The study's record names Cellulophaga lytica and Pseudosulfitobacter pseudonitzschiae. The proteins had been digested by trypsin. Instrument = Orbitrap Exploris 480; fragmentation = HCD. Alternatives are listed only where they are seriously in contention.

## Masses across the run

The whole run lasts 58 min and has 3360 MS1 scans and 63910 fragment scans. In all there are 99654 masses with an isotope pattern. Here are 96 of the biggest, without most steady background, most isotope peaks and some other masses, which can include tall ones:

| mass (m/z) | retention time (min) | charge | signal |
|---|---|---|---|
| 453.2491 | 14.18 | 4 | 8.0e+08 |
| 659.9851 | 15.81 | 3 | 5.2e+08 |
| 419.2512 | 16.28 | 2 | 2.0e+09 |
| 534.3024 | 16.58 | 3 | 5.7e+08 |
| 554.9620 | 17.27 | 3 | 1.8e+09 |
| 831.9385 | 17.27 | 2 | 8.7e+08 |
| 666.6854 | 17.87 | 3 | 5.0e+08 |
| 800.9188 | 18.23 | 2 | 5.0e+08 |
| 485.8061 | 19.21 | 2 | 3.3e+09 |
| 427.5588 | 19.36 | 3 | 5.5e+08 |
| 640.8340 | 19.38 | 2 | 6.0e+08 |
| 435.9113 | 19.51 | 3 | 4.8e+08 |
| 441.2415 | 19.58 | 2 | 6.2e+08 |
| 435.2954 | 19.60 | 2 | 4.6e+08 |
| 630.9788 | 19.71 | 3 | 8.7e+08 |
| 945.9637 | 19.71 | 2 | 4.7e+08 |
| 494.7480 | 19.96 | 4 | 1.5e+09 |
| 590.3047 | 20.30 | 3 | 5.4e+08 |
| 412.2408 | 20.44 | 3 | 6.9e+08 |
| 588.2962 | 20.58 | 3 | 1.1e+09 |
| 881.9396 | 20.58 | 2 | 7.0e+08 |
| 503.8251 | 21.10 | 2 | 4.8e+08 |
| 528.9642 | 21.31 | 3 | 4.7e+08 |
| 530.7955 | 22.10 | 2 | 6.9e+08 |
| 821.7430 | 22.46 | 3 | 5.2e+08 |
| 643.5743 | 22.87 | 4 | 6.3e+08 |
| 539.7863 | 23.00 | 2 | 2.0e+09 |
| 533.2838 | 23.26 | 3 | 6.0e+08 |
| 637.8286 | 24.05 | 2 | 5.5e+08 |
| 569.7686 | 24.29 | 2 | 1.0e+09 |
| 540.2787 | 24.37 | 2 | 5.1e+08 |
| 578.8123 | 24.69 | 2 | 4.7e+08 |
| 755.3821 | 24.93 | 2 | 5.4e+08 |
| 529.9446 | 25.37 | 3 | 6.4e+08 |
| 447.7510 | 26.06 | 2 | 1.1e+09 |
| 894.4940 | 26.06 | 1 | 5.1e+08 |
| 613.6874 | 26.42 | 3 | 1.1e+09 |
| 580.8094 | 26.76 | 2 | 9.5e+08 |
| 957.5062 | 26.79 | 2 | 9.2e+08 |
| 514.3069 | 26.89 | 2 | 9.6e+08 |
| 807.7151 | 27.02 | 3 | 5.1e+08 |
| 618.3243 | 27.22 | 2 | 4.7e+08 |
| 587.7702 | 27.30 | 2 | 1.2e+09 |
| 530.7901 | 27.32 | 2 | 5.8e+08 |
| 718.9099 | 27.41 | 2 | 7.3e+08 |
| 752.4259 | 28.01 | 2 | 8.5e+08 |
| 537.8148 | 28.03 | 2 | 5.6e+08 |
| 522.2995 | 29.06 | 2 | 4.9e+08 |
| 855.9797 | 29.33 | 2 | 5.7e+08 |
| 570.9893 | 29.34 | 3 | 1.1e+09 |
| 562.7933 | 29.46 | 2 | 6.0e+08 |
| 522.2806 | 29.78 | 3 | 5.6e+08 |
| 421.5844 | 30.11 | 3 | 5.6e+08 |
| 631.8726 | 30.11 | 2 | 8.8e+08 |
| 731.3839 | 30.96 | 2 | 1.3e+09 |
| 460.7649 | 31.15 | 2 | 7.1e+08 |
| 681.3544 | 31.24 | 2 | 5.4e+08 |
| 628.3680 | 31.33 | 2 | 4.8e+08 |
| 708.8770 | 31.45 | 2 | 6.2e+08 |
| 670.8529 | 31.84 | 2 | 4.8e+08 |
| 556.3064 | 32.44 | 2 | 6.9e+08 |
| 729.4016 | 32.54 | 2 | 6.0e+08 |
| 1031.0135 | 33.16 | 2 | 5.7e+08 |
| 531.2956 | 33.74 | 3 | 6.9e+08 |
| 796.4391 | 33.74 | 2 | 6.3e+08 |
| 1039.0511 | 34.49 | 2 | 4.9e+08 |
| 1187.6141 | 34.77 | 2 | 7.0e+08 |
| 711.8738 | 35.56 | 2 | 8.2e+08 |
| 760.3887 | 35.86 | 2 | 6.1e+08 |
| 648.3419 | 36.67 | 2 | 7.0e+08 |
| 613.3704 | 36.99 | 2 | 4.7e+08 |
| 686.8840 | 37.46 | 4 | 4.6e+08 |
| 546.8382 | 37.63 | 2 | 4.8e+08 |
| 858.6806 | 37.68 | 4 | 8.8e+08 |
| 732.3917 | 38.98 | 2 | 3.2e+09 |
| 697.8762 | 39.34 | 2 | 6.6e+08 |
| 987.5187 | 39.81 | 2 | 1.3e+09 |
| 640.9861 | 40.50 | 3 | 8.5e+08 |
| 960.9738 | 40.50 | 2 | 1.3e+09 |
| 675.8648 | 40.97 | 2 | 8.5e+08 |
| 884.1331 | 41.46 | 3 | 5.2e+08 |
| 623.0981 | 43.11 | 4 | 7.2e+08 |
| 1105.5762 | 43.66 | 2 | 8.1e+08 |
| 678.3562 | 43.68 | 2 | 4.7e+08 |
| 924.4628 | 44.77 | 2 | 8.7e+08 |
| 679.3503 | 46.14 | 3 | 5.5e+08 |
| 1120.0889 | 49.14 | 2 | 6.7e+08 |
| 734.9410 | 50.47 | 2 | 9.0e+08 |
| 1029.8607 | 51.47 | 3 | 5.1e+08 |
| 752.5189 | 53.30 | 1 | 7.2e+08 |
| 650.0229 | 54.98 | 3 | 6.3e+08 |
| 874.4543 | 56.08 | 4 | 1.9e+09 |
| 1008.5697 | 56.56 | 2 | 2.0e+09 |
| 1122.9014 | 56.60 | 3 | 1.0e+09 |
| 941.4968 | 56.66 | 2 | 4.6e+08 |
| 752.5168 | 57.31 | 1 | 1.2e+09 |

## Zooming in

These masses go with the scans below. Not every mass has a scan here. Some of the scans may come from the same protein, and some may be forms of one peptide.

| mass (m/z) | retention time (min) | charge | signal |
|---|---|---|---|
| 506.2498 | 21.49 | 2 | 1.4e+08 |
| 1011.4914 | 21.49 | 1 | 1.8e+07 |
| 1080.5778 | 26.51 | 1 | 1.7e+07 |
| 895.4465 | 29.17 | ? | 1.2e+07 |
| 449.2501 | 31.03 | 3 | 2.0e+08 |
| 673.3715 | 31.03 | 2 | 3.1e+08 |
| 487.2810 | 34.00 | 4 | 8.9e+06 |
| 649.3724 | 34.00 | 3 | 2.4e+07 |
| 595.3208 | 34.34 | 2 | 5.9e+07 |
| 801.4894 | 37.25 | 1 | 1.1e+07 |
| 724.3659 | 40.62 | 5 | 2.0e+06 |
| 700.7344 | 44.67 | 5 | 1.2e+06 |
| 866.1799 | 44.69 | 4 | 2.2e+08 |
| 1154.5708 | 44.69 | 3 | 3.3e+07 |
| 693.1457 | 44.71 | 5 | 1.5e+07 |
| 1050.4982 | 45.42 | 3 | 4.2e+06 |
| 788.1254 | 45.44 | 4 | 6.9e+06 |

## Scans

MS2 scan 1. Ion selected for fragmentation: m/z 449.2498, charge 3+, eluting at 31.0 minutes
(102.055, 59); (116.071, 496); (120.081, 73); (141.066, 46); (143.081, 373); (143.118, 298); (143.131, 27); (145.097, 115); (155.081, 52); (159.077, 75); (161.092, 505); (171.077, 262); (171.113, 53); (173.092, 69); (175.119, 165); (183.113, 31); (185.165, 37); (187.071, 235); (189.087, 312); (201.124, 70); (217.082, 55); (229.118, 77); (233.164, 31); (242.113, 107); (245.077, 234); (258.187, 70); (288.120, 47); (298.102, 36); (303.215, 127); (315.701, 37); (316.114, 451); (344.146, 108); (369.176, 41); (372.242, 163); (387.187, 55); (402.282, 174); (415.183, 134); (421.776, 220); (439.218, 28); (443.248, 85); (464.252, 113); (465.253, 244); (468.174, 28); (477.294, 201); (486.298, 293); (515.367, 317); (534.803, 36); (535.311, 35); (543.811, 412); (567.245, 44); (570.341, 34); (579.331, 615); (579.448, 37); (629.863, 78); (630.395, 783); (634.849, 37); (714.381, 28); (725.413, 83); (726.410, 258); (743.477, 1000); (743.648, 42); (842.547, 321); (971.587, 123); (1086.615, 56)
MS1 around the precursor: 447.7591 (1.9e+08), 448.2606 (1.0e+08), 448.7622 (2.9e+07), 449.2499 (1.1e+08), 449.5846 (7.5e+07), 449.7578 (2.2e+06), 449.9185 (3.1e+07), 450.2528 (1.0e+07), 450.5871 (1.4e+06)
Explained peaks: 175.119 (y1) | 303.215 (y2) | 402.282 (y3) | 515.367 (y4) | 258.187 (y4^2) | 630.395 (y5) | 315.701 (y5^2) | 743.477 (y6) | 372.242 (y6^2) | 842.547 (y7) | 421.776 (y7^2) | 971.587 (y8) | 486.298 (y8^2) | 1086.615 (y9) | 543.811 (y9^2) | 579.331 (y10^2) | 189.087 (b2) | 477.294 (y8-H2O^2) | 534.803 (y9-H2O^2) | 171.077 (b2-H2O) | 242.113 (b3-H2O) | 161.092 (a2) | 443.248 (parent-H2O^3) | 145.097 (TA-CO internal) | 155.081 (TA-H2O internal) | 159.077 (AD-CO internal) | 173.092 (TA internal) | 187.071 (AD internal) | 201.124 (EV-CO internal) | 217.082 (DE-CO internal) | 229.118 (EV internal) | 245.077 (DE internal) | 288.120 (TAD internal) | 298.102 (ADE-H2O internal) | 316.114 (ADE internal) | 344.146 (DEV internal) | 415.183 (ADEV internal) | 102.055 (Imm-E)
Best candidate: STADEVLDLVKR - secure, 99%
Protein: L-glutamate gamma-semialdehyde dehydrogenase (Celly_0635, F0RB68)

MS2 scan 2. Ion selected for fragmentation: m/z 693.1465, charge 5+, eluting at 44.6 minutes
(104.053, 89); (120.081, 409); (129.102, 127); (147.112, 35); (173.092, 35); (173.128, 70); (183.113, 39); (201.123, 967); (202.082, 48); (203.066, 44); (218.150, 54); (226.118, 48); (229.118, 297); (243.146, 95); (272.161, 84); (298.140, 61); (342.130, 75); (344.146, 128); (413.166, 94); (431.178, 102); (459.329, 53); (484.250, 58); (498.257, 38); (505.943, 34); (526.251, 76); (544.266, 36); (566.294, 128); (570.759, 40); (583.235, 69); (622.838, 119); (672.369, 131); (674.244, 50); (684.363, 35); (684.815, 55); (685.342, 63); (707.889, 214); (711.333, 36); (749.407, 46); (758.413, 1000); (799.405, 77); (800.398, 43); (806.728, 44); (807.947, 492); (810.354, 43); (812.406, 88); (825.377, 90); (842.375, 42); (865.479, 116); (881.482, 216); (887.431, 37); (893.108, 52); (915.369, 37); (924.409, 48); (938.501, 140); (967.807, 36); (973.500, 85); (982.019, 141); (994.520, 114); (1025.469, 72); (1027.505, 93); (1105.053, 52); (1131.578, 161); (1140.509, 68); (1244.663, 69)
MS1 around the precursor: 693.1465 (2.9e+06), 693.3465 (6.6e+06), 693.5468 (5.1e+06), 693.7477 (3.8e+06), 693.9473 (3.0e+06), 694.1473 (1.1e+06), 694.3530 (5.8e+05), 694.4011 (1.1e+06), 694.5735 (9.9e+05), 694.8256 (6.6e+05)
Explained peaks: 147.112 (y1) | 218.150 (y2) | 459.329 (y4) | 865.479 (y8) | 994.520 (y9) | 1131.578 (y10) | 566.294 (y10^2) | 1244.663 (y11) | 622.838 (y11^2) | 672.369 (y12^2) | 707.889 (y13^2) | 758.413 (y14^2) | 505.943 (y14^3) | 807.947 (y15^2) | 881.482 (y16^2) | 938.501 (y17^2) | 982.019 (y18^2) | 1105.053 (y20^2) | 812.406 (y22^3) | 229.118 (b2) | 344.146 (b3) | 431.178 (b4) | 544.266 (b5) | 1027.505 (b10) | 684.815 (b13^2) | 924.409 (b17^2) | 129.102 (y1-H2O) | 749.407 (y14-H2O^2) | 413.166 (b4-H2O) | 526.251 (b5-H2O) | 201.123 (a2) | 173.092 (TA internal) | 202.082 (SN internal) | 203.066 (DS internal) | 243.146 (NK internal) | 272.161 (VTA internal) | 342.130 (PED internal) | 583.235 (PGSPED internal) | 674.244 (PEDMSN internal) | 104.053 (Imm-M) | 120.081 (Imm-F)
Best candidate: DLDSINKPGSPEDMSNFVTAVIHEGSFDKLAK - secure, 99%
Protein: L-glutamate gamma-semialdehyde dehydrogenase (Celly_0635, F0RB68)

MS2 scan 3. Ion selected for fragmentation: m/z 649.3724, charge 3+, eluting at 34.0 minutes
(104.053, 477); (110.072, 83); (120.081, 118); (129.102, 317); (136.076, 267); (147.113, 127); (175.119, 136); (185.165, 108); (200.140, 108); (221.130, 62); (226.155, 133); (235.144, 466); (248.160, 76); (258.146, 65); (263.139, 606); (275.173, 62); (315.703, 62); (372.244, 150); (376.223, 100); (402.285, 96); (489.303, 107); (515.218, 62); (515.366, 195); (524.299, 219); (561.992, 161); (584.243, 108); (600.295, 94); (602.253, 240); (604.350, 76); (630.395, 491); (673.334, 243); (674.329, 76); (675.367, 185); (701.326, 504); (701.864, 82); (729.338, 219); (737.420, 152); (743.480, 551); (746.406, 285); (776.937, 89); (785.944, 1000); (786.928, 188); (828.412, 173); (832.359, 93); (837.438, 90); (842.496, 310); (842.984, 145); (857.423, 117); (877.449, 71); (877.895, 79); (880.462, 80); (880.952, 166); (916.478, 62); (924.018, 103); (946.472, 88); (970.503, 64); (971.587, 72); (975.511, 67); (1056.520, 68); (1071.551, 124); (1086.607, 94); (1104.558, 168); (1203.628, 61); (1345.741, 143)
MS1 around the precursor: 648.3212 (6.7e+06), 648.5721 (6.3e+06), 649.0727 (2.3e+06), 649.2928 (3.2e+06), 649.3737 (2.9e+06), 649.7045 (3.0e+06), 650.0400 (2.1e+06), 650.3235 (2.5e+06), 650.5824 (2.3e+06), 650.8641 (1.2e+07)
Against scan 1, this peptide measures about 600.37 Da heavier. Shared peaks include scan 1's y3, y4, y5, y5^2, y6, y6^2, y8 and y9.
Explained peaks: 175.119 (y1) | 402.285 (y3) | 515.366 (y4) | 630.395 (y5) | 315.703 (y5^2) | 743.480 (y6) | 372.244 (y6^2) | 971.587 (y8) | 1086.607 (y9) | 1345.741 (y12) | 737.420 (y13^2) | 785.944 (y14^2) | 524.299 (y14^3) | 842.496 (y15^2) | 561.992 (y15^3) | 924.018 (y16^2) | 263.139 (b2) | 376.223 (b3) | 975.511 (b9) | 1104.558 (b10) | 1203.628 (b11) | 776.937 (y14-H2O^2) | 235.144 (a2) | 226.155 (PK internal) | 600.295 (PKSTAD internal) | 136.076 (Imm-Y)
Best candidate: VYLPKSTADEVLDLVKR - secure, 99%
Protein: L-glutamate gamma-semialdehyde dehydrogenase (Celly_0635, F0RB68)

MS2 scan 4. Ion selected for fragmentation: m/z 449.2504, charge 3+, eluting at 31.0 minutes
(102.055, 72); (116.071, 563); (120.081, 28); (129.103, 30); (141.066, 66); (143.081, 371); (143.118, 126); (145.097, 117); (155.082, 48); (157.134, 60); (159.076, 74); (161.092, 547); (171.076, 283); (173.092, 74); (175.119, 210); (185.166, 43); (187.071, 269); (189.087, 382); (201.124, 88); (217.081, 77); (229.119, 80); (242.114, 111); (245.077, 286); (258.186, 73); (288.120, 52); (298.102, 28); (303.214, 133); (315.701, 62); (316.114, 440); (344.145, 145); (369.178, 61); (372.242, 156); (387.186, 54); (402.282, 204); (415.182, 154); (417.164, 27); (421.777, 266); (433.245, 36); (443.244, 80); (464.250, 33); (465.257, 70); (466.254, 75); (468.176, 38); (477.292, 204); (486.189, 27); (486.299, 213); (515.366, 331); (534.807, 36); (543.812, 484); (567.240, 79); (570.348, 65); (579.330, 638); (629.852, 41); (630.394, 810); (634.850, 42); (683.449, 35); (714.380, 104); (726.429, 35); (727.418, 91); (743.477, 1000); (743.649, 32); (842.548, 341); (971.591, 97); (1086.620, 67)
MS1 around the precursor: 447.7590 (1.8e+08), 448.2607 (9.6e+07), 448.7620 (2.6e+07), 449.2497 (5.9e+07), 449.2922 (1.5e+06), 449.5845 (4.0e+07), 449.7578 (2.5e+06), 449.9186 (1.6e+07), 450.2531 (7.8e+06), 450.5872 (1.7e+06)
Same precursor as scan 1 and at about the same time. Shared peaks include scan 1's y6^2, y7, y7^2, y8, y8^2, y9, y9^2 and y10^2.
Explained peaks: 175.119 (y1) | 303.214 (y2) | 402.282 (y3) | 515.366 (y4) | 258.186 (y4^2) | 630.394 (y5) | 315.701 (y5^2) | 743.477 (y6) | 372.242 (y6^2) | 842.548 (y7) | 421.777 (y7^2) | 971.591 (y8) | 486.299 (y8^2) | 1086.620 (y9) | 543.812 (y9^2) | 579.330 (y10^2) | 629.852 (y11^2) | 189.087 (b2) | 477.292 (y8-H2O^2) | 534.807 (y9-H2O^2) | 171.076 (b2-H2O) | 242.114 (b3-H2O) | 161.092 (a2) | 443.244 (parent-H2O^3) | 145.097 (TA-CO internal) | 155.082 (TA-H2O internal) | 159.076 (AD-CO internal) | 173.092 (TA internal) | 187.071 (AD internal) | 201.124 (EV-CO internal) | 217.081 (DE-CO internal) | 229.119 (EV internal) | 245.077 (DE internal) | 288.120 (TAD internal) | 298.102 (ADE-H2O internal) | 316.114 (ADE internal) | 344.145 (DEV internal) | 415.182 (ADEV internal) | 417.164 (TADE internal) | 102.055 (Imm-E)
Best candidate: STADEVLDLVKR - secure, 99%
Protein: L-glutamate gamma-semialdehyde dehydrogenase (Celly_0635, F0RB68)

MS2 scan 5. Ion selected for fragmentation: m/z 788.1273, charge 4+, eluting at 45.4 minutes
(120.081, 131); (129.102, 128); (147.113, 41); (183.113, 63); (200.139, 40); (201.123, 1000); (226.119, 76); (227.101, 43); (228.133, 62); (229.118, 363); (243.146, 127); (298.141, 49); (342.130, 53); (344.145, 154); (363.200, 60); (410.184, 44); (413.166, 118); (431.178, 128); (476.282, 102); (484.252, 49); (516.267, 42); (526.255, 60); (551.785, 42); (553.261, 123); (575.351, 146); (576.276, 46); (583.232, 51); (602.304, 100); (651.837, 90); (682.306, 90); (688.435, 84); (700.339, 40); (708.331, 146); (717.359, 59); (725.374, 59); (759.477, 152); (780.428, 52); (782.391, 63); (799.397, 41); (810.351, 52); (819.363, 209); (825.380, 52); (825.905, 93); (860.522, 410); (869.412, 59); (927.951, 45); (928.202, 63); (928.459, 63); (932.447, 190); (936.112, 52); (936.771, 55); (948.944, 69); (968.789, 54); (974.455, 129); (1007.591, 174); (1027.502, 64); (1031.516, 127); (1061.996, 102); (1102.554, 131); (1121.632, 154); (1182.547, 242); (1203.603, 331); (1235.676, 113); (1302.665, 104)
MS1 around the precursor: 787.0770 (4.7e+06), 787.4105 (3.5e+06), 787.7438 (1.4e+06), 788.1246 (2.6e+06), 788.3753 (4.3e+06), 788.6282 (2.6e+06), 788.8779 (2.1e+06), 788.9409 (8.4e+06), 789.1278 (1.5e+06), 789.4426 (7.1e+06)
Compared with scan 2, this peptide measures about 312.22 Da lighter. Shared peaks include that scan's b2, b3, b4, b10 and y1. Shifted by that mass, divided by the ion's charge: scan 2's y8 to 553.261 (y5 here), y9 to 682.306 (y6 here), y10 to 819.363 (y7 here), y10^2 to 410.184 (y7^2 here), y11 to 932.447 (y8 here).
Explained peaks: 147.113 (y1) | 553.261 (y5) | 682.306 (y6) | 819.363 (y7) | 410.184 (y7^2) | 932.447 (y8) | 1031.516 (y9) | 516.267 (y9^2) | 1102.554 (y10) | 551.785 (y10^2) | 1203.603 (y11) | 602.304 (y11^2) | 1302.665 (y12) | 651.837 (y12^2) | 725.374 (y13^2) | 782.391 (y14^2) | 825.905 (y15^2) | 948.944 (y17^2) | 1061.996 (y19^2) | 708.331 (y19^3) | 1182.547 (y22^2) | 869.412 (y24^3) | 936.112 (y26^3) | 974.455 (y27^3) | 229.118 (b2) | 344.145 (b3) | 431.178 (b4) | 1027.502 (b10) | 129.102 (y1-H2O) | 413.166 (b4-H2O) | 526.255 (b5-H2O) | 201.123 (a2) | 200.139 (IN-CO internal) | 227.101 (PE internal) | 228.133 (IN internal) | 243.146 (NK internal) | 342.130 (PED internal) | 583.232 (PGSPED internal) | 120.081 (Imm-F)
Best candidate: DLDSINKPGSPEDMSNFVTAVIHEGSFDK - secure, 99%
Protein: L-glutamate gamma-semialdehyde dehydrogenase (Celly_0635, F0RB68)

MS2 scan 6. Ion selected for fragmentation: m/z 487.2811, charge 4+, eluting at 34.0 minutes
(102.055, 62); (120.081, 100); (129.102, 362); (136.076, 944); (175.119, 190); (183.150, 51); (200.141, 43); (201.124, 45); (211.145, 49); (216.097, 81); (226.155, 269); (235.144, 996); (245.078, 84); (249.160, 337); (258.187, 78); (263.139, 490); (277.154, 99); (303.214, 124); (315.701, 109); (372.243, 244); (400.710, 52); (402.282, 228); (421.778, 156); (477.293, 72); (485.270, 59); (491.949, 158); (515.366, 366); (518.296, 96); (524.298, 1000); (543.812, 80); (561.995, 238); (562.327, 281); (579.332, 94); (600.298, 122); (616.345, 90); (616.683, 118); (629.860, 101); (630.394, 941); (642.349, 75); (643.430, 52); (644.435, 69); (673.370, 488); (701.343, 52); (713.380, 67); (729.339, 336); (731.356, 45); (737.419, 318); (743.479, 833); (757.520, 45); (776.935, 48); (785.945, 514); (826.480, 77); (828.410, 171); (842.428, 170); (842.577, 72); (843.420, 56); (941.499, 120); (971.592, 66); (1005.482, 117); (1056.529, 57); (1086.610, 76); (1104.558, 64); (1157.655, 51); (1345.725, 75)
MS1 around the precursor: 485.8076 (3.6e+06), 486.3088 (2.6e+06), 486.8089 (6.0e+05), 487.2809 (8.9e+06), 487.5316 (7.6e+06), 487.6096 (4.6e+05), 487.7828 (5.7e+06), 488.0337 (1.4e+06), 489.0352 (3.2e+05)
The same neutral mass as scan 3, in a different charge state and at about the same time. The peaks in common include that scan's y6^2, y8, y9, y12, y13^2, y14^2, y14^3 and y15^3.
Explained peaks: 175.119 (y1) | 303.214 (y2) | 402.282 (y3) | 515.366 (y4) | 258.187 (y4^2) | 630.394 (y5) | 315.701 (y5^2) | 743.479 (y6) | 372.243 (y6^2) | 421.778 (y7^2) | 971.592 (y8) | 1086.610 (y9) | 543.812 (y9^2) | 1157.655 (y10) | 579.332 (y10^2) | 629.860 (y11^2) | 1345.725 (y12) | 673.370 (y12^2) | 737.419 (y13^2) | 491.949 (y13^3) | 785.945 (y14^2) | 524.298 (y14^3) | 561.995 (y15^3) | 616.345 (y16^3) | 263.139 (b2) | 1104.558 (b10) | 477.293 (y8-H2O^2) | 776.935 (y14-H2O^2) | 235.144 (a2) | 183.150 (LP-CO internal) | 211.145 (LP internal) | 226.155 (PK internal) | 245.078 (DE internal) | 249.160 (YL-CO internal) | 277.154 (YL internal) | 485.270 (PKSTA internal) | 600.298 (PKSTAD internal) | 102.055 (Imm-E) | 136.076 (Imm-Y) | 562.327 (y15^3 13C) | 616.683 (y16^3 13C)
Best candidate: VYLPKSTADEVLDLVKR - secure, 99%
Protein: L-glutamate gamma-semialdehyde dehydrogenase (Celly_0635, F0RB68)

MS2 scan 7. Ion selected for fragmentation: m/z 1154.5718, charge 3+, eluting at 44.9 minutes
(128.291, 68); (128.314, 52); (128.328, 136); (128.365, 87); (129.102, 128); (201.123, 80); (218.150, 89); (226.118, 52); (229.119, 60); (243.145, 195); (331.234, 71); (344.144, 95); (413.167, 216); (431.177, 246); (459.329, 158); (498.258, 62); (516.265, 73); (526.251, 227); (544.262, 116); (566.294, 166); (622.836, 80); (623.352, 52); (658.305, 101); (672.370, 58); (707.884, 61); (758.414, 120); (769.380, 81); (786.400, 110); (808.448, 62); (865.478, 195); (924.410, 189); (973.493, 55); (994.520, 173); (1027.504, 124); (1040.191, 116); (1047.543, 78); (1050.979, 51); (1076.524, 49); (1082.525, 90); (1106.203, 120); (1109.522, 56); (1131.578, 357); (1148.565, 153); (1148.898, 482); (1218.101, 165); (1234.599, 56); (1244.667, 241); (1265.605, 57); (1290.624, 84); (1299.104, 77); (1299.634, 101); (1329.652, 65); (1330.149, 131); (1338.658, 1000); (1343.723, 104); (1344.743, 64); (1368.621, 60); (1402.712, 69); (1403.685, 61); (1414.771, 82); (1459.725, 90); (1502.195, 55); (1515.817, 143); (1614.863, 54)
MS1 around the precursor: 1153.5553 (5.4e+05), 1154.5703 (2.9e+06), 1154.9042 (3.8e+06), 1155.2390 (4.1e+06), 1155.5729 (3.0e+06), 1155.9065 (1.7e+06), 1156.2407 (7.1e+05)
Same neutral mass as scan 2, in a different charge state and at about the same time. Shared peaks include scan 2's y9, y10, y10^2, y11, y11^2, y12^2, y13^2 and y14^2.
Explained peaks: 218.150 (y2) | 331.234 (y3) | 459.329 (y4) | 808.448 (y7) | 865.478 (y8) | 994.520 (y9) | 1131.578 (y10) | 566.294 (y10^2) | 1244.667 (y11) | 622.836 (y11^2) | 1343.723 (y12) | 672.370 (y12^2) | 1414.771 (y13) | 707.884 (y13^2) | 1515.817 (y14) | 758.414 (y14^2) | 1047.543 (y19^2) | 1218.101 (y22^2) | 1338.658 (y25^2) | 1402.712 (y26^2) | 1459.725 (y27^2) | 1040.191 (y29^3) | 229.119 (b2) | 344.144 (b3) | 431.177 (b4) | 544.262 (b5) | 658.305 (b6) | 786.400 (b7) | 1027.504 (b10) | 1368.621 (b13) | 924.410 (b17^2) | 1109.522 (b21^2) | 1234.599 (b23^2) | 1299.104 (b24^2) | 1502.195 (b28^2) | 129.102 (y1-H2O) | 1329.652 (y25-H2O^2) | 1330.149 (y25-NH3^2) | 413.167 (b4-H2O) | 526.251 (b5-H2O) | 769.380 (b7-NH3) | 1050.979 (b20-H2O^2) | 201.123 (a2) | 516.265 (a5) | 1148.565 (parent-H2O^3) | 1148.898 (parent-NH3^3) | 243.145 (NK internal)
Best candidate: DLDSINKPGSPEDMSNFVTAVIHEGSFDKLAK - secure, 99%
Protein: L-glutamate gamma-semialdehyde dehydrogenase (Celly_0635, F0RB68)

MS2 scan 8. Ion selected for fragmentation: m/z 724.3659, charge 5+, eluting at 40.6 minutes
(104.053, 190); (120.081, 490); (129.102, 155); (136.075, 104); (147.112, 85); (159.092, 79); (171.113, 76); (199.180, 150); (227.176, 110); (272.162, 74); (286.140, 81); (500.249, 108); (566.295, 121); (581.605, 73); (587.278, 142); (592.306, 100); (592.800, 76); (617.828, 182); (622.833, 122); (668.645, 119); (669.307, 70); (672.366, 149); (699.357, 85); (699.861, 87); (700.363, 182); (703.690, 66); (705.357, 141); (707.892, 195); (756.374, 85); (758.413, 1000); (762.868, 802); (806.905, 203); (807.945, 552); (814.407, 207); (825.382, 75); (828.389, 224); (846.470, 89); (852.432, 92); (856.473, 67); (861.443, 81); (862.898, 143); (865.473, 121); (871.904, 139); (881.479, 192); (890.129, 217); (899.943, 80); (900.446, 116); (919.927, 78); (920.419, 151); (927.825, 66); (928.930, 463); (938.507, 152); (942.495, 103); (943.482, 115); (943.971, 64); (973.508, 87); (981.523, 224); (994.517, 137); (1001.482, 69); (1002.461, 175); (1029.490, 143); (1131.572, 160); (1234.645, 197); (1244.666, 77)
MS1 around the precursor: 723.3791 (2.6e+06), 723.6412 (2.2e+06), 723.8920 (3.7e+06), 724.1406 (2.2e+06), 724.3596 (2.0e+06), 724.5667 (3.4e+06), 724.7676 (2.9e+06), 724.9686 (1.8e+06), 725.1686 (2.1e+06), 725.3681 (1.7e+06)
Against scan 2, this peptide measures about 156.10 Da heavier. The peaks in common include that scan's y11, y11^2, y12^2, y13^2, y14^2, y15^2, y16^2 and y17^2. Moved by the same mass, divided by the ion's charge: that scan's b3 to 500.249 (b4 here), b4 to 587.278 (b5 here), b5 to 700.363 (b6 here), b13^2 to 762.868 (b14^2 here), b17^2 to 1002.461 (b18^2 here).
Explained peaks: 147.112 (y1) | 865.473 (y8) | 994.517 (y9) | 1131.572 (y10) | 566.295 (y10^2) | 1244.666 (y11) | 622.833 (y11^2) | 672.366 (y12^2) | 707.892 (y13^2) | 758.413 (y14^2) | 807.945 (y15^2) | 881.479 (y16^2) | 938.507 (y17^2) | 500.249 (b4) | 587.278 (b5) | 700.363 (b6) | 814.407 (b7) | 942.495 (b8) | 592.306 (b11^2) | 705.357 (b13^2) | 762.868 (b14^2) | 828.389 (b15^2) | 871.904 (b16^2) | 581.605 (b16^3) | 928.930 (b17^2) | 1002.461 (b18^2) | 668.645 (b18^3) | 129.102 (y1-H2O) | 973.508 (y18-NH3^2) | 862.898 (b16-H2O^2) | 919.927 (b17-H2O^2) | 920.419 (b17-NH3^2) | 171.113 (AV internal) | 272.162 (VTA internal) | 104.053 (Imm-M) | 120.081 (Imm-F)
Best candidate: RDLDSINKPGSPEDMSNFVTAVIHEGSFDKLAK - secure, 99%
Protein: L-glutamate gamma-semialdehyde dehydrogenase (Celly_0635, F0RB68)

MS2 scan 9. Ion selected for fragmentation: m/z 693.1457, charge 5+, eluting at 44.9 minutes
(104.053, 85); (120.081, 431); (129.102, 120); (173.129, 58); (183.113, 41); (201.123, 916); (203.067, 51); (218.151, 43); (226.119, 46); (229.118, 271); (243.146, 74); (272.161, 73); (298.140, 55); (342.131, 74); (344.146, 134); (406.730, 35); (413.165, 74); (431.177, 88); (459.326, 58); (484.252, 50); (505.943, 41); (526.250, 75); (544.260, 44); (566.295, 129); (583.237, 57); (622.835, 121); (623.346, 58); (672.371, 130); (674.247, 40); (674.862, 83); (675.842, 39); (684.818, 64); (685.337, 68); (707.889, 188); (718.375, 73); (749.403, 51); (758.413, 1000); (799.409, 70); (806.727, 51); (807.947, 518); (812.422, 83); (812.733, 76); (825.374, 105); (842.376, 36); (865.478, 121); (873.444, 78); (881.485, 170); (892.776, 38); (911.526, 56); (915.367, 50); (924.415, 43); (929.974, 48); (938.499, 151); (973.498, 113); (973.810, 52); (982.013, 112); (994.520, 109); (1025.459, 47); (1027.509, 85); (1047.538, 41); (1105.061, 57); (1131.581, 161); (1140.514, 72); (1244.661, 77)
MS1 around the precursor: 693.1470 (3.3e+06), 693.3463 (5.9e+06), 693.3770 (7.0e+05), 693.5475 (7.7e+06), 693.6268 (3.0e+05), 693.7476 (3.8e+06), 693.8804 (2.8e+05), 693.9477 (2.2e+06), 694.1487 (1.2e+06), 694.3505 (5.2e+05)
The same neutral mass as scan 7, at another charge and at about the same time. Shared peaks include scan 7's y10, y10^2, y11, y11^2, y12^2, y13^2, y14^2 and y19^2.
Explained peaks: 218.151 (y2) | 459.326 (y4) | 865.478 (y8) | 994.520 (y9) | 1131.581 (y10) | 566.295 (y10^2) | 1244.661 (y11) | 622.835 (y11^2) | 672.371 (y12^2) | 707.889 (y13^2) | 758.413 (y14^2) | 505.943 (y14^3) | 807.947 (y15^2) | 881.485 (y16^2) | 938.499 (y17^2) | 982.013 (y18^2) | 1047.538 (y19^2) | 1105.061 (y20^2) | 892.776 (y25^3) | 973.498 (y27^3) | 229.118 (b2) | 344.146 (b3) | 431.177 (b4) | 544.260 (b5) | 1027.509 (b10) | 684.818 (b13^2) | 924.415 (b17^2) | 129.102 (y1-H2O) | 749.403 (y14-H2O^2) | 929.974 (y17-NH3^2) | 413.165 (b4-H2O) | 526.250 (b5-H2O) | 842.376 (b16-NH3^2) | 201.123 (a2) | 203.067 (DS internal) | 243.146 (NK internal) | 272.161 (VTA internal) | 342.131 (PED internal) | 583.237 (PGSPED internal) | 674.247 (PEDMSN internal) | 104.053 (Imm-M) | 120.081 (Imm-F)
Best candidate: DLDSINKPGSPEDMSNFVTAVIHEGSFDKLAK - secure, 99%
Protein: L-glutamate gamma-semialdehyde dehydrogenase (Celly_0635, F0RB68)

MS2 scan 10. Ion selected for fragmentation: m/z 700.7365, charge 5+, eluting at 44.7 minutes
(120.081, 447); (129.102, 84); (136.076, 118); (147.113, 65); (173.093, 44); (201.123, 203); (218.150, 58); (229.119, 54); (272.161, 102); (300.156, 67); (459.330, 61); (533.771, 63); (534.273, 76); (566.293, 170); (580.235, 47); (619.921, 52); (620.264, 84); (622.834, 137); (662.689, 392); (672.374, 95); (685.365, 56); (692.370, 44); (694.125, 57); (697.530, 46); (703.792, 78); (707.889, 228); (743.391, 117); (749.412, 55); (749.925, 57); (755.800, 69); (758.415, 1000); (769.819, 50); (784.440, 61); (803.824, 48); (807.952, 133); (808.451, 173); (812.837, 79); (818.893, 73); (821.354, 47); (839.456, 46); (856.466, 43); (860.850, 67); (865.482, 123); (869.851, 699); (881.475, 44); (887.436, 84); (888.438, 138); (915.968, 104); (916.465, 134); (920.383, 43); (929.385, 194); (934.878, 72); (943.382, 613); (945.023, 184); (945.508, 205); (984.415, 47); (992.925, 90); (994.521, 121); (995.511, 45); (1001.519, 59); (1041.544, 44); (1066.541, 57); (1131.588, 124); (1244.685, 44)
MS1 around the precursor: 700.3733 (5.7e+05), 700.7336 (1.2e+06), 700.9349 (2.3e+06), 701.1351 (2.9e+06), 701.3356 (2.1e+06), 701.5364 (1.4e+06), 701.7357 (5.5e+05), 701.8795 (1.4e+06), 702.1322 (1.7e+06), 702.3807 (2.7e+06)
Against scan 2, the neutral mass is about 37.95 Da heavier. Shared peaks include that scan's y10^2, y11, y11^2, y12^2, y13^2, y14^2, y15^2 and y16^2. Moved by the same mass, divided by the ion's charge: scan 2's b13^2 to 703.792, b17^2 to 943.382.
Explained peaks: 147.113 (y1) | 218.150 (y2) | 459.330 (y4) | 808.451 (y7) | 865.482 (y8) | 994.521 (y9) | 1131.588 (y10) | 566.293 (y10^2) | 1244.685 (y11) | 622.834 (y11^2) | 672.374 (y12^2) | 707.889 (y13^2) | 758.415 (y14^2) | 807.952 (y15^2) | 881.475 (y16^2) | 229.119 (b2) | 703.792 (b13^2) | 812.837 (b15^2) | 869.851 (b16^2) | 943.382 (b17^2) | 992.925 (b18^2) | 129.102 (y1-H2O) | 749.412 (y14-H2O^2) | 803.824 (b15-H2O^2) | 860.850 (b16-H2O^2) | 934.878 (b17-NH3^2) | 984.415 (b18-NH3^2) | 201.123 (a2) | 173.093 (TA internal) | 272.161 (VTA internal) | 120.081 (Imm-F)
Best candidate: DLDSINKPGSPEDMSNFVTAVIHEGSFDKLAK, carrying a potassium ion in place of a proton (+37.956 Da) at an undetermined site - probable, 90%
Protein: L-glutamate gamma-semialdehyde dehydrogenase (Celly_0635, F0RB68)

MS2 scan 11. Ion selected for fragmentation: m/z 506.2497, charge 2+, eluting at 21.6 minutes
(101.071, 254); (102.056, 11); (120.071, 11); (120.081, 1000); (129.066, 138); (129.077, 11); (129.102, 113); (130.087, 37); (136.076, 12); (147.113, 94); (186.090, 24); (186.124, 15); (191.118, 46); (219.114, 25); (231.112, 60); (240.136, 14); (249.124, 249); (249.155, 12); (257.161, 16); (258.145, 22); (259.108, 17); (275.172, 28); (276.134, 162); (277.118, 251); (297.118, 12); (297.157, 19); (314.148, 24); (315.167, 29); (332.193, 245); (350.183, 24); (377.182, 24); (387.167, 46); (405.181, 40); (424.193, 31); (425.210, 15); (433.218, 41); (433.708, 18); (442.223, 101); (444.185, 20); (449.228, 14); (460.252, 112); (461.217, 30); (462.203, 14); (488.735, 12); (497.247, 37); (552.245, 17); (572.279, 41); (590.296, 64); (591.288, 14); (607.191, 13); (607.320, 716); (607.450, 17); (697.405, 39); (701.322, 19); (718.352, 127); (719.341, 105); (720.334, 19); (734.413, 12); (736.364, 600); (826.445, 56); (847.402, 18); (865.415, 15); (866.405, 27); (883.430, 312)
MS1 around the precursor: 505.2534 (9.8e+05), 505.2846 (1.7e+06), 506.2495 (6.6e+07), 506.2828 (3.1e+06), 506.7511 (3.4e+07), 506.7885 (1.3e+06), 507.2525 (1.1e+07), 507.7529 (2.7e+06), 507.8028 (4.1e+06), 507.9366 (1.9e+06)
Explained peaks: 147.113 (y1) | 275.172 (y2) | 332.193 (y3) | 460.252 (y4) | 607.320 (y5) | 736.364 (y6) | 883.430 (y7) | 442.223 (y7^2) | 129.066 (b2) | 276.134 (b3) | 405.181 (b4) | 552.245 (b5) | 129.102 (y1-H2O) | 130.087 (y1-NH3) | 257.161 (y2-H2O) | 258.145 (y2-NH3) | 315.167 (y3-NH3) | 590.296 (y5-NH3) | 718.352 (y6-H2O) | 719.341 (y6-NH3) | 865.415 (y7-H2O) | 866.405 (y7-NH3) | 433.218 (y7-H2O^2) | 433.708 (y7-NH3^2) | 387.167 (b4-H2O) | 101.071 (a2) | 377.182 (a4) | 497.247 (parent-H2O^2) | 191.118 (AF-CO internal) | 219.114 (AF internal) | 249.124 (FE-CO internal) | 259.108 (FE-H2O internal) | 277.118 (FE internal) | 314.148 (QGQ internal) | 461.217 (FQGQ internal) | 102.056 (Imm-E) | 120.081 (Imm-F)
Best candidate: GAFEFQGQK - secure, 99%
Protein: L-glutamate gamma-semialdehyde dehydrogenase (Celly_0635, F0RB68)

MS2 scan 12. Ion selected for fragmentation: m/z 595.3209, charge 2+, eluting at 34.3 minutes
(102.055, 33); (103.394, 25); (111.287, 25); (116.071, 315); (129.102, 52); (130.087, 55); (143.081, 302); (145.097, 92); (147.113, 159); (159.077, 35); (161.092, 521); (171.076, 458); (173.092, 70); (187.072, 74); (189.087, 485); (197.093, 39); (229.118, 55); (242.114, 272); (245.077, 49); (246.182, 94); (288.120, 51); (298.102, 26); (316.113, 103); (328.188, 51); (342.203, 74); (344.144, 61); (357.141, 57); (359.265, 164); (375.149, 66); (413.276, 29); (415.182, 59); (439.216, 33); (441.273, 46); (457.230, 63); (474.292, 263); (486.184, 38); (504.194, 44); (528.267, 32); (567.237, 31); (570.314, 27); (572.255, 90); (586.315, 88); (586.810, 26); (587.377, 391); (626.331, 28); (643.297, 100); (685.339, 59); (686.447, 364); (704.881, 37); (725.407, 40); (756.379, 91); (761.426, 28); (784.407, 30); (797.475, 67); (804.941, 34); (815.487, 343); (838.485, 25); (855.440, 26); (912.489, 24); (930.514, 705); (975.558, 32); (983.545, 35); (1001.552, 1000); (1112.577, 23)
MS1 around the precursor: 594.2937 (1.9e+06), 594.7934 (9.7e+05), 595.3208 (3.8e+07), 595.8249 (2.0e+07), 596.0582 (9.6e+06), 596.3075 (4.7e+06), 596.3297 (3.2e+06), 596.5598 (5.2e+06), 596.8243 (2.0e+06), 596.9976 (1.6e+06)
Against scan 1, this peptide measures about 156.10 Da lighter. Recurring here: that scan's b2. Shifted by that mass: scan 1's y2 to 147.113 (y1 here), y3 to 246.182 (y2 here), y4 to 359.265 (y3 here), y5 to 474.292 (y4 here), y6 to 587.377 (y5 here).
Explained peaks: 147.113 (y1) | 246.182 (y2) | 359.265 (y3) | 474.292 (y4) | 587.377 (y5) | 686.447 (y6) | 815.487 (y7) | 930.514 (y8) | 1001.552 (y9) | 189.087 (b2) | 375.149 (b4) | 504.194 (b5) | 129.102 (y1-H2O) | 130.087 (y1-NH3) | 797.475 (y7-H2O) | 983.545 (y9-H2O) | 171.076 (b2-H2O) | 242.114 (b3-H2O) | 357.141 (b4-H2O) | 486.184 (b5-H2O) | 161.092 (a2) | 586.315 (parent-H2O^2) | 586.810 (parent-NH3^2) | 145.097 (TA-CO internal) | 159.077 (AD-CO internal) | 173.092 (TA internal) | 187.072 (AD internal) | 229.118 (EV internal) | 245.077 (DE internal) | 288.120 (TAD internal) | 298.102 (ADE-H2O internal) | 316.113 (ADE internal) | 328.188 (VLD internal) | 342.203 (EVL internal) | 344.144 (DEV internal) | 415.182 (ADEV internal) | 441.273 (VLDL internal) | 457.230 (DEVL internal) | 102.055 (Imm-E)
Best candidate: STADEVLDLVK - secure, 99%
Protein: L-glutamate gamma-semialdehyde dehydrogenase (Celly_0635, F0RB68)

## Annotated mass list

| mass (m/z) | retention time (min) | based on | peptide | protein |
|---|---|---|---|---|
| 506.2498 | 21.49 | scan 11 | GAFEFQGQK | L-glutamate gamma-semialdehyde dehydrogenase (F0RB68) |
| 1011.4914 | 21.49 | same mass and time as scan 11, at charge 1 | GAFEFQGQK | L-glutamate gamma-semialdehyde dehydrogenase (F0RB68) |
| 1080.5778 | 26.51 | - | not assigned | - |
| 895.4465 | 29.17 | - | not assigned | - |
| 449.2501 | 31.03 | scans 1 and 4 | STADEVLDLVKR | L-glutamate gamma-semialdehyde dehydrogenase (F0RB68) |
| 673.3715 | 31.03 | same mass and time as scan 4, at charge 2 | STADEVLDLVKR | L-glutamate gamma-semialdehyde dehydrogenase (F0RB68) |
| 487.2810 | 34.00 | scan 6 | VYLPKSTADEVLDLVKR | L-glutamate gamma-semialdehyde dehydrogenase (F0RB68) |
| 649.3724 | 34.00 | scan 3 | VYLPKSTADEVLDLVKR | L-glutamate gamma-semialdehyde dehydrogenase (F0RB68) |
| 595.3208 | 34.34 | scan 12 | STADEVLDLVK | L-glutamate gamma-semialdehyde dehydrogenase (F0RB68) |
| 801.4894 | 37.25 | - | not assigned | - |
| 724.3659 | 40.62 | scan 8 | RDLDSINKPGSPEDMSNFVTAVIHEGSFDKLAK | L-glutamate gamma-semialdehyde dehydrogenase (F0RB68) |
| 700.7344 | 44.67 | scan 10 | DLDSINKPGSPEDMSNFVTAVIHEGSFDKLAK and a potassium ion in place of a proton (+37.956 Da), position not fixed by the fragments | L-glutamate gamma-semialdehyde dehydrogenase (F0RB68) |
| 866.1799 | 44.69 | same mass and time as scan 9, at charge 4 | DLDSINKPGSPEDMSNFVTAVIHEGSFDKLAK | L-glutamate gamma-semialdehyde dehydrogenase (F0RB68) |
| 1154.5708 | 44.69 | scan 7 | DLDSINKPGSPEDMSNFVTAVIHEGSFDKLAK | L-glutamate gamma-semialdehyde dehydrogenase (F0RB68) |
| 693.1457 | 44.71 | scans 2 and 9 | DLDSINKPGSPEDMSNFVTAVIHEGSFDKLAK | L-glutamate gamma-semialdehyde dehydrogenase (F0RB68) |
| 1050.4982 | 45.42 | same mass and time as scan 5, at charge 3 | DLDSINKPGSPEDMSNFVTAVIHEGSFDK | L-glutamate gamma-semialdehyde dehydrogenase (F0RB68) |
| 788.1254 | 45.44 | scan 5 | DLDSINKPGSPEDMSNFVTAVIHEGSFDK | L-glutamate gamma-semialdehyde dehydrogenase (F0RB68) |

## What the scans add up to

- Scans 1, 2, 3, 4, 5, 6, 7, 8, 9, 10, 11 and 12: 7 peptides of L-glutamate gamma-semialdehyde dehydrogenase (Celly_0635, F0RB68). These scans cover residues 318-326 and 333-381 of its 542 residues.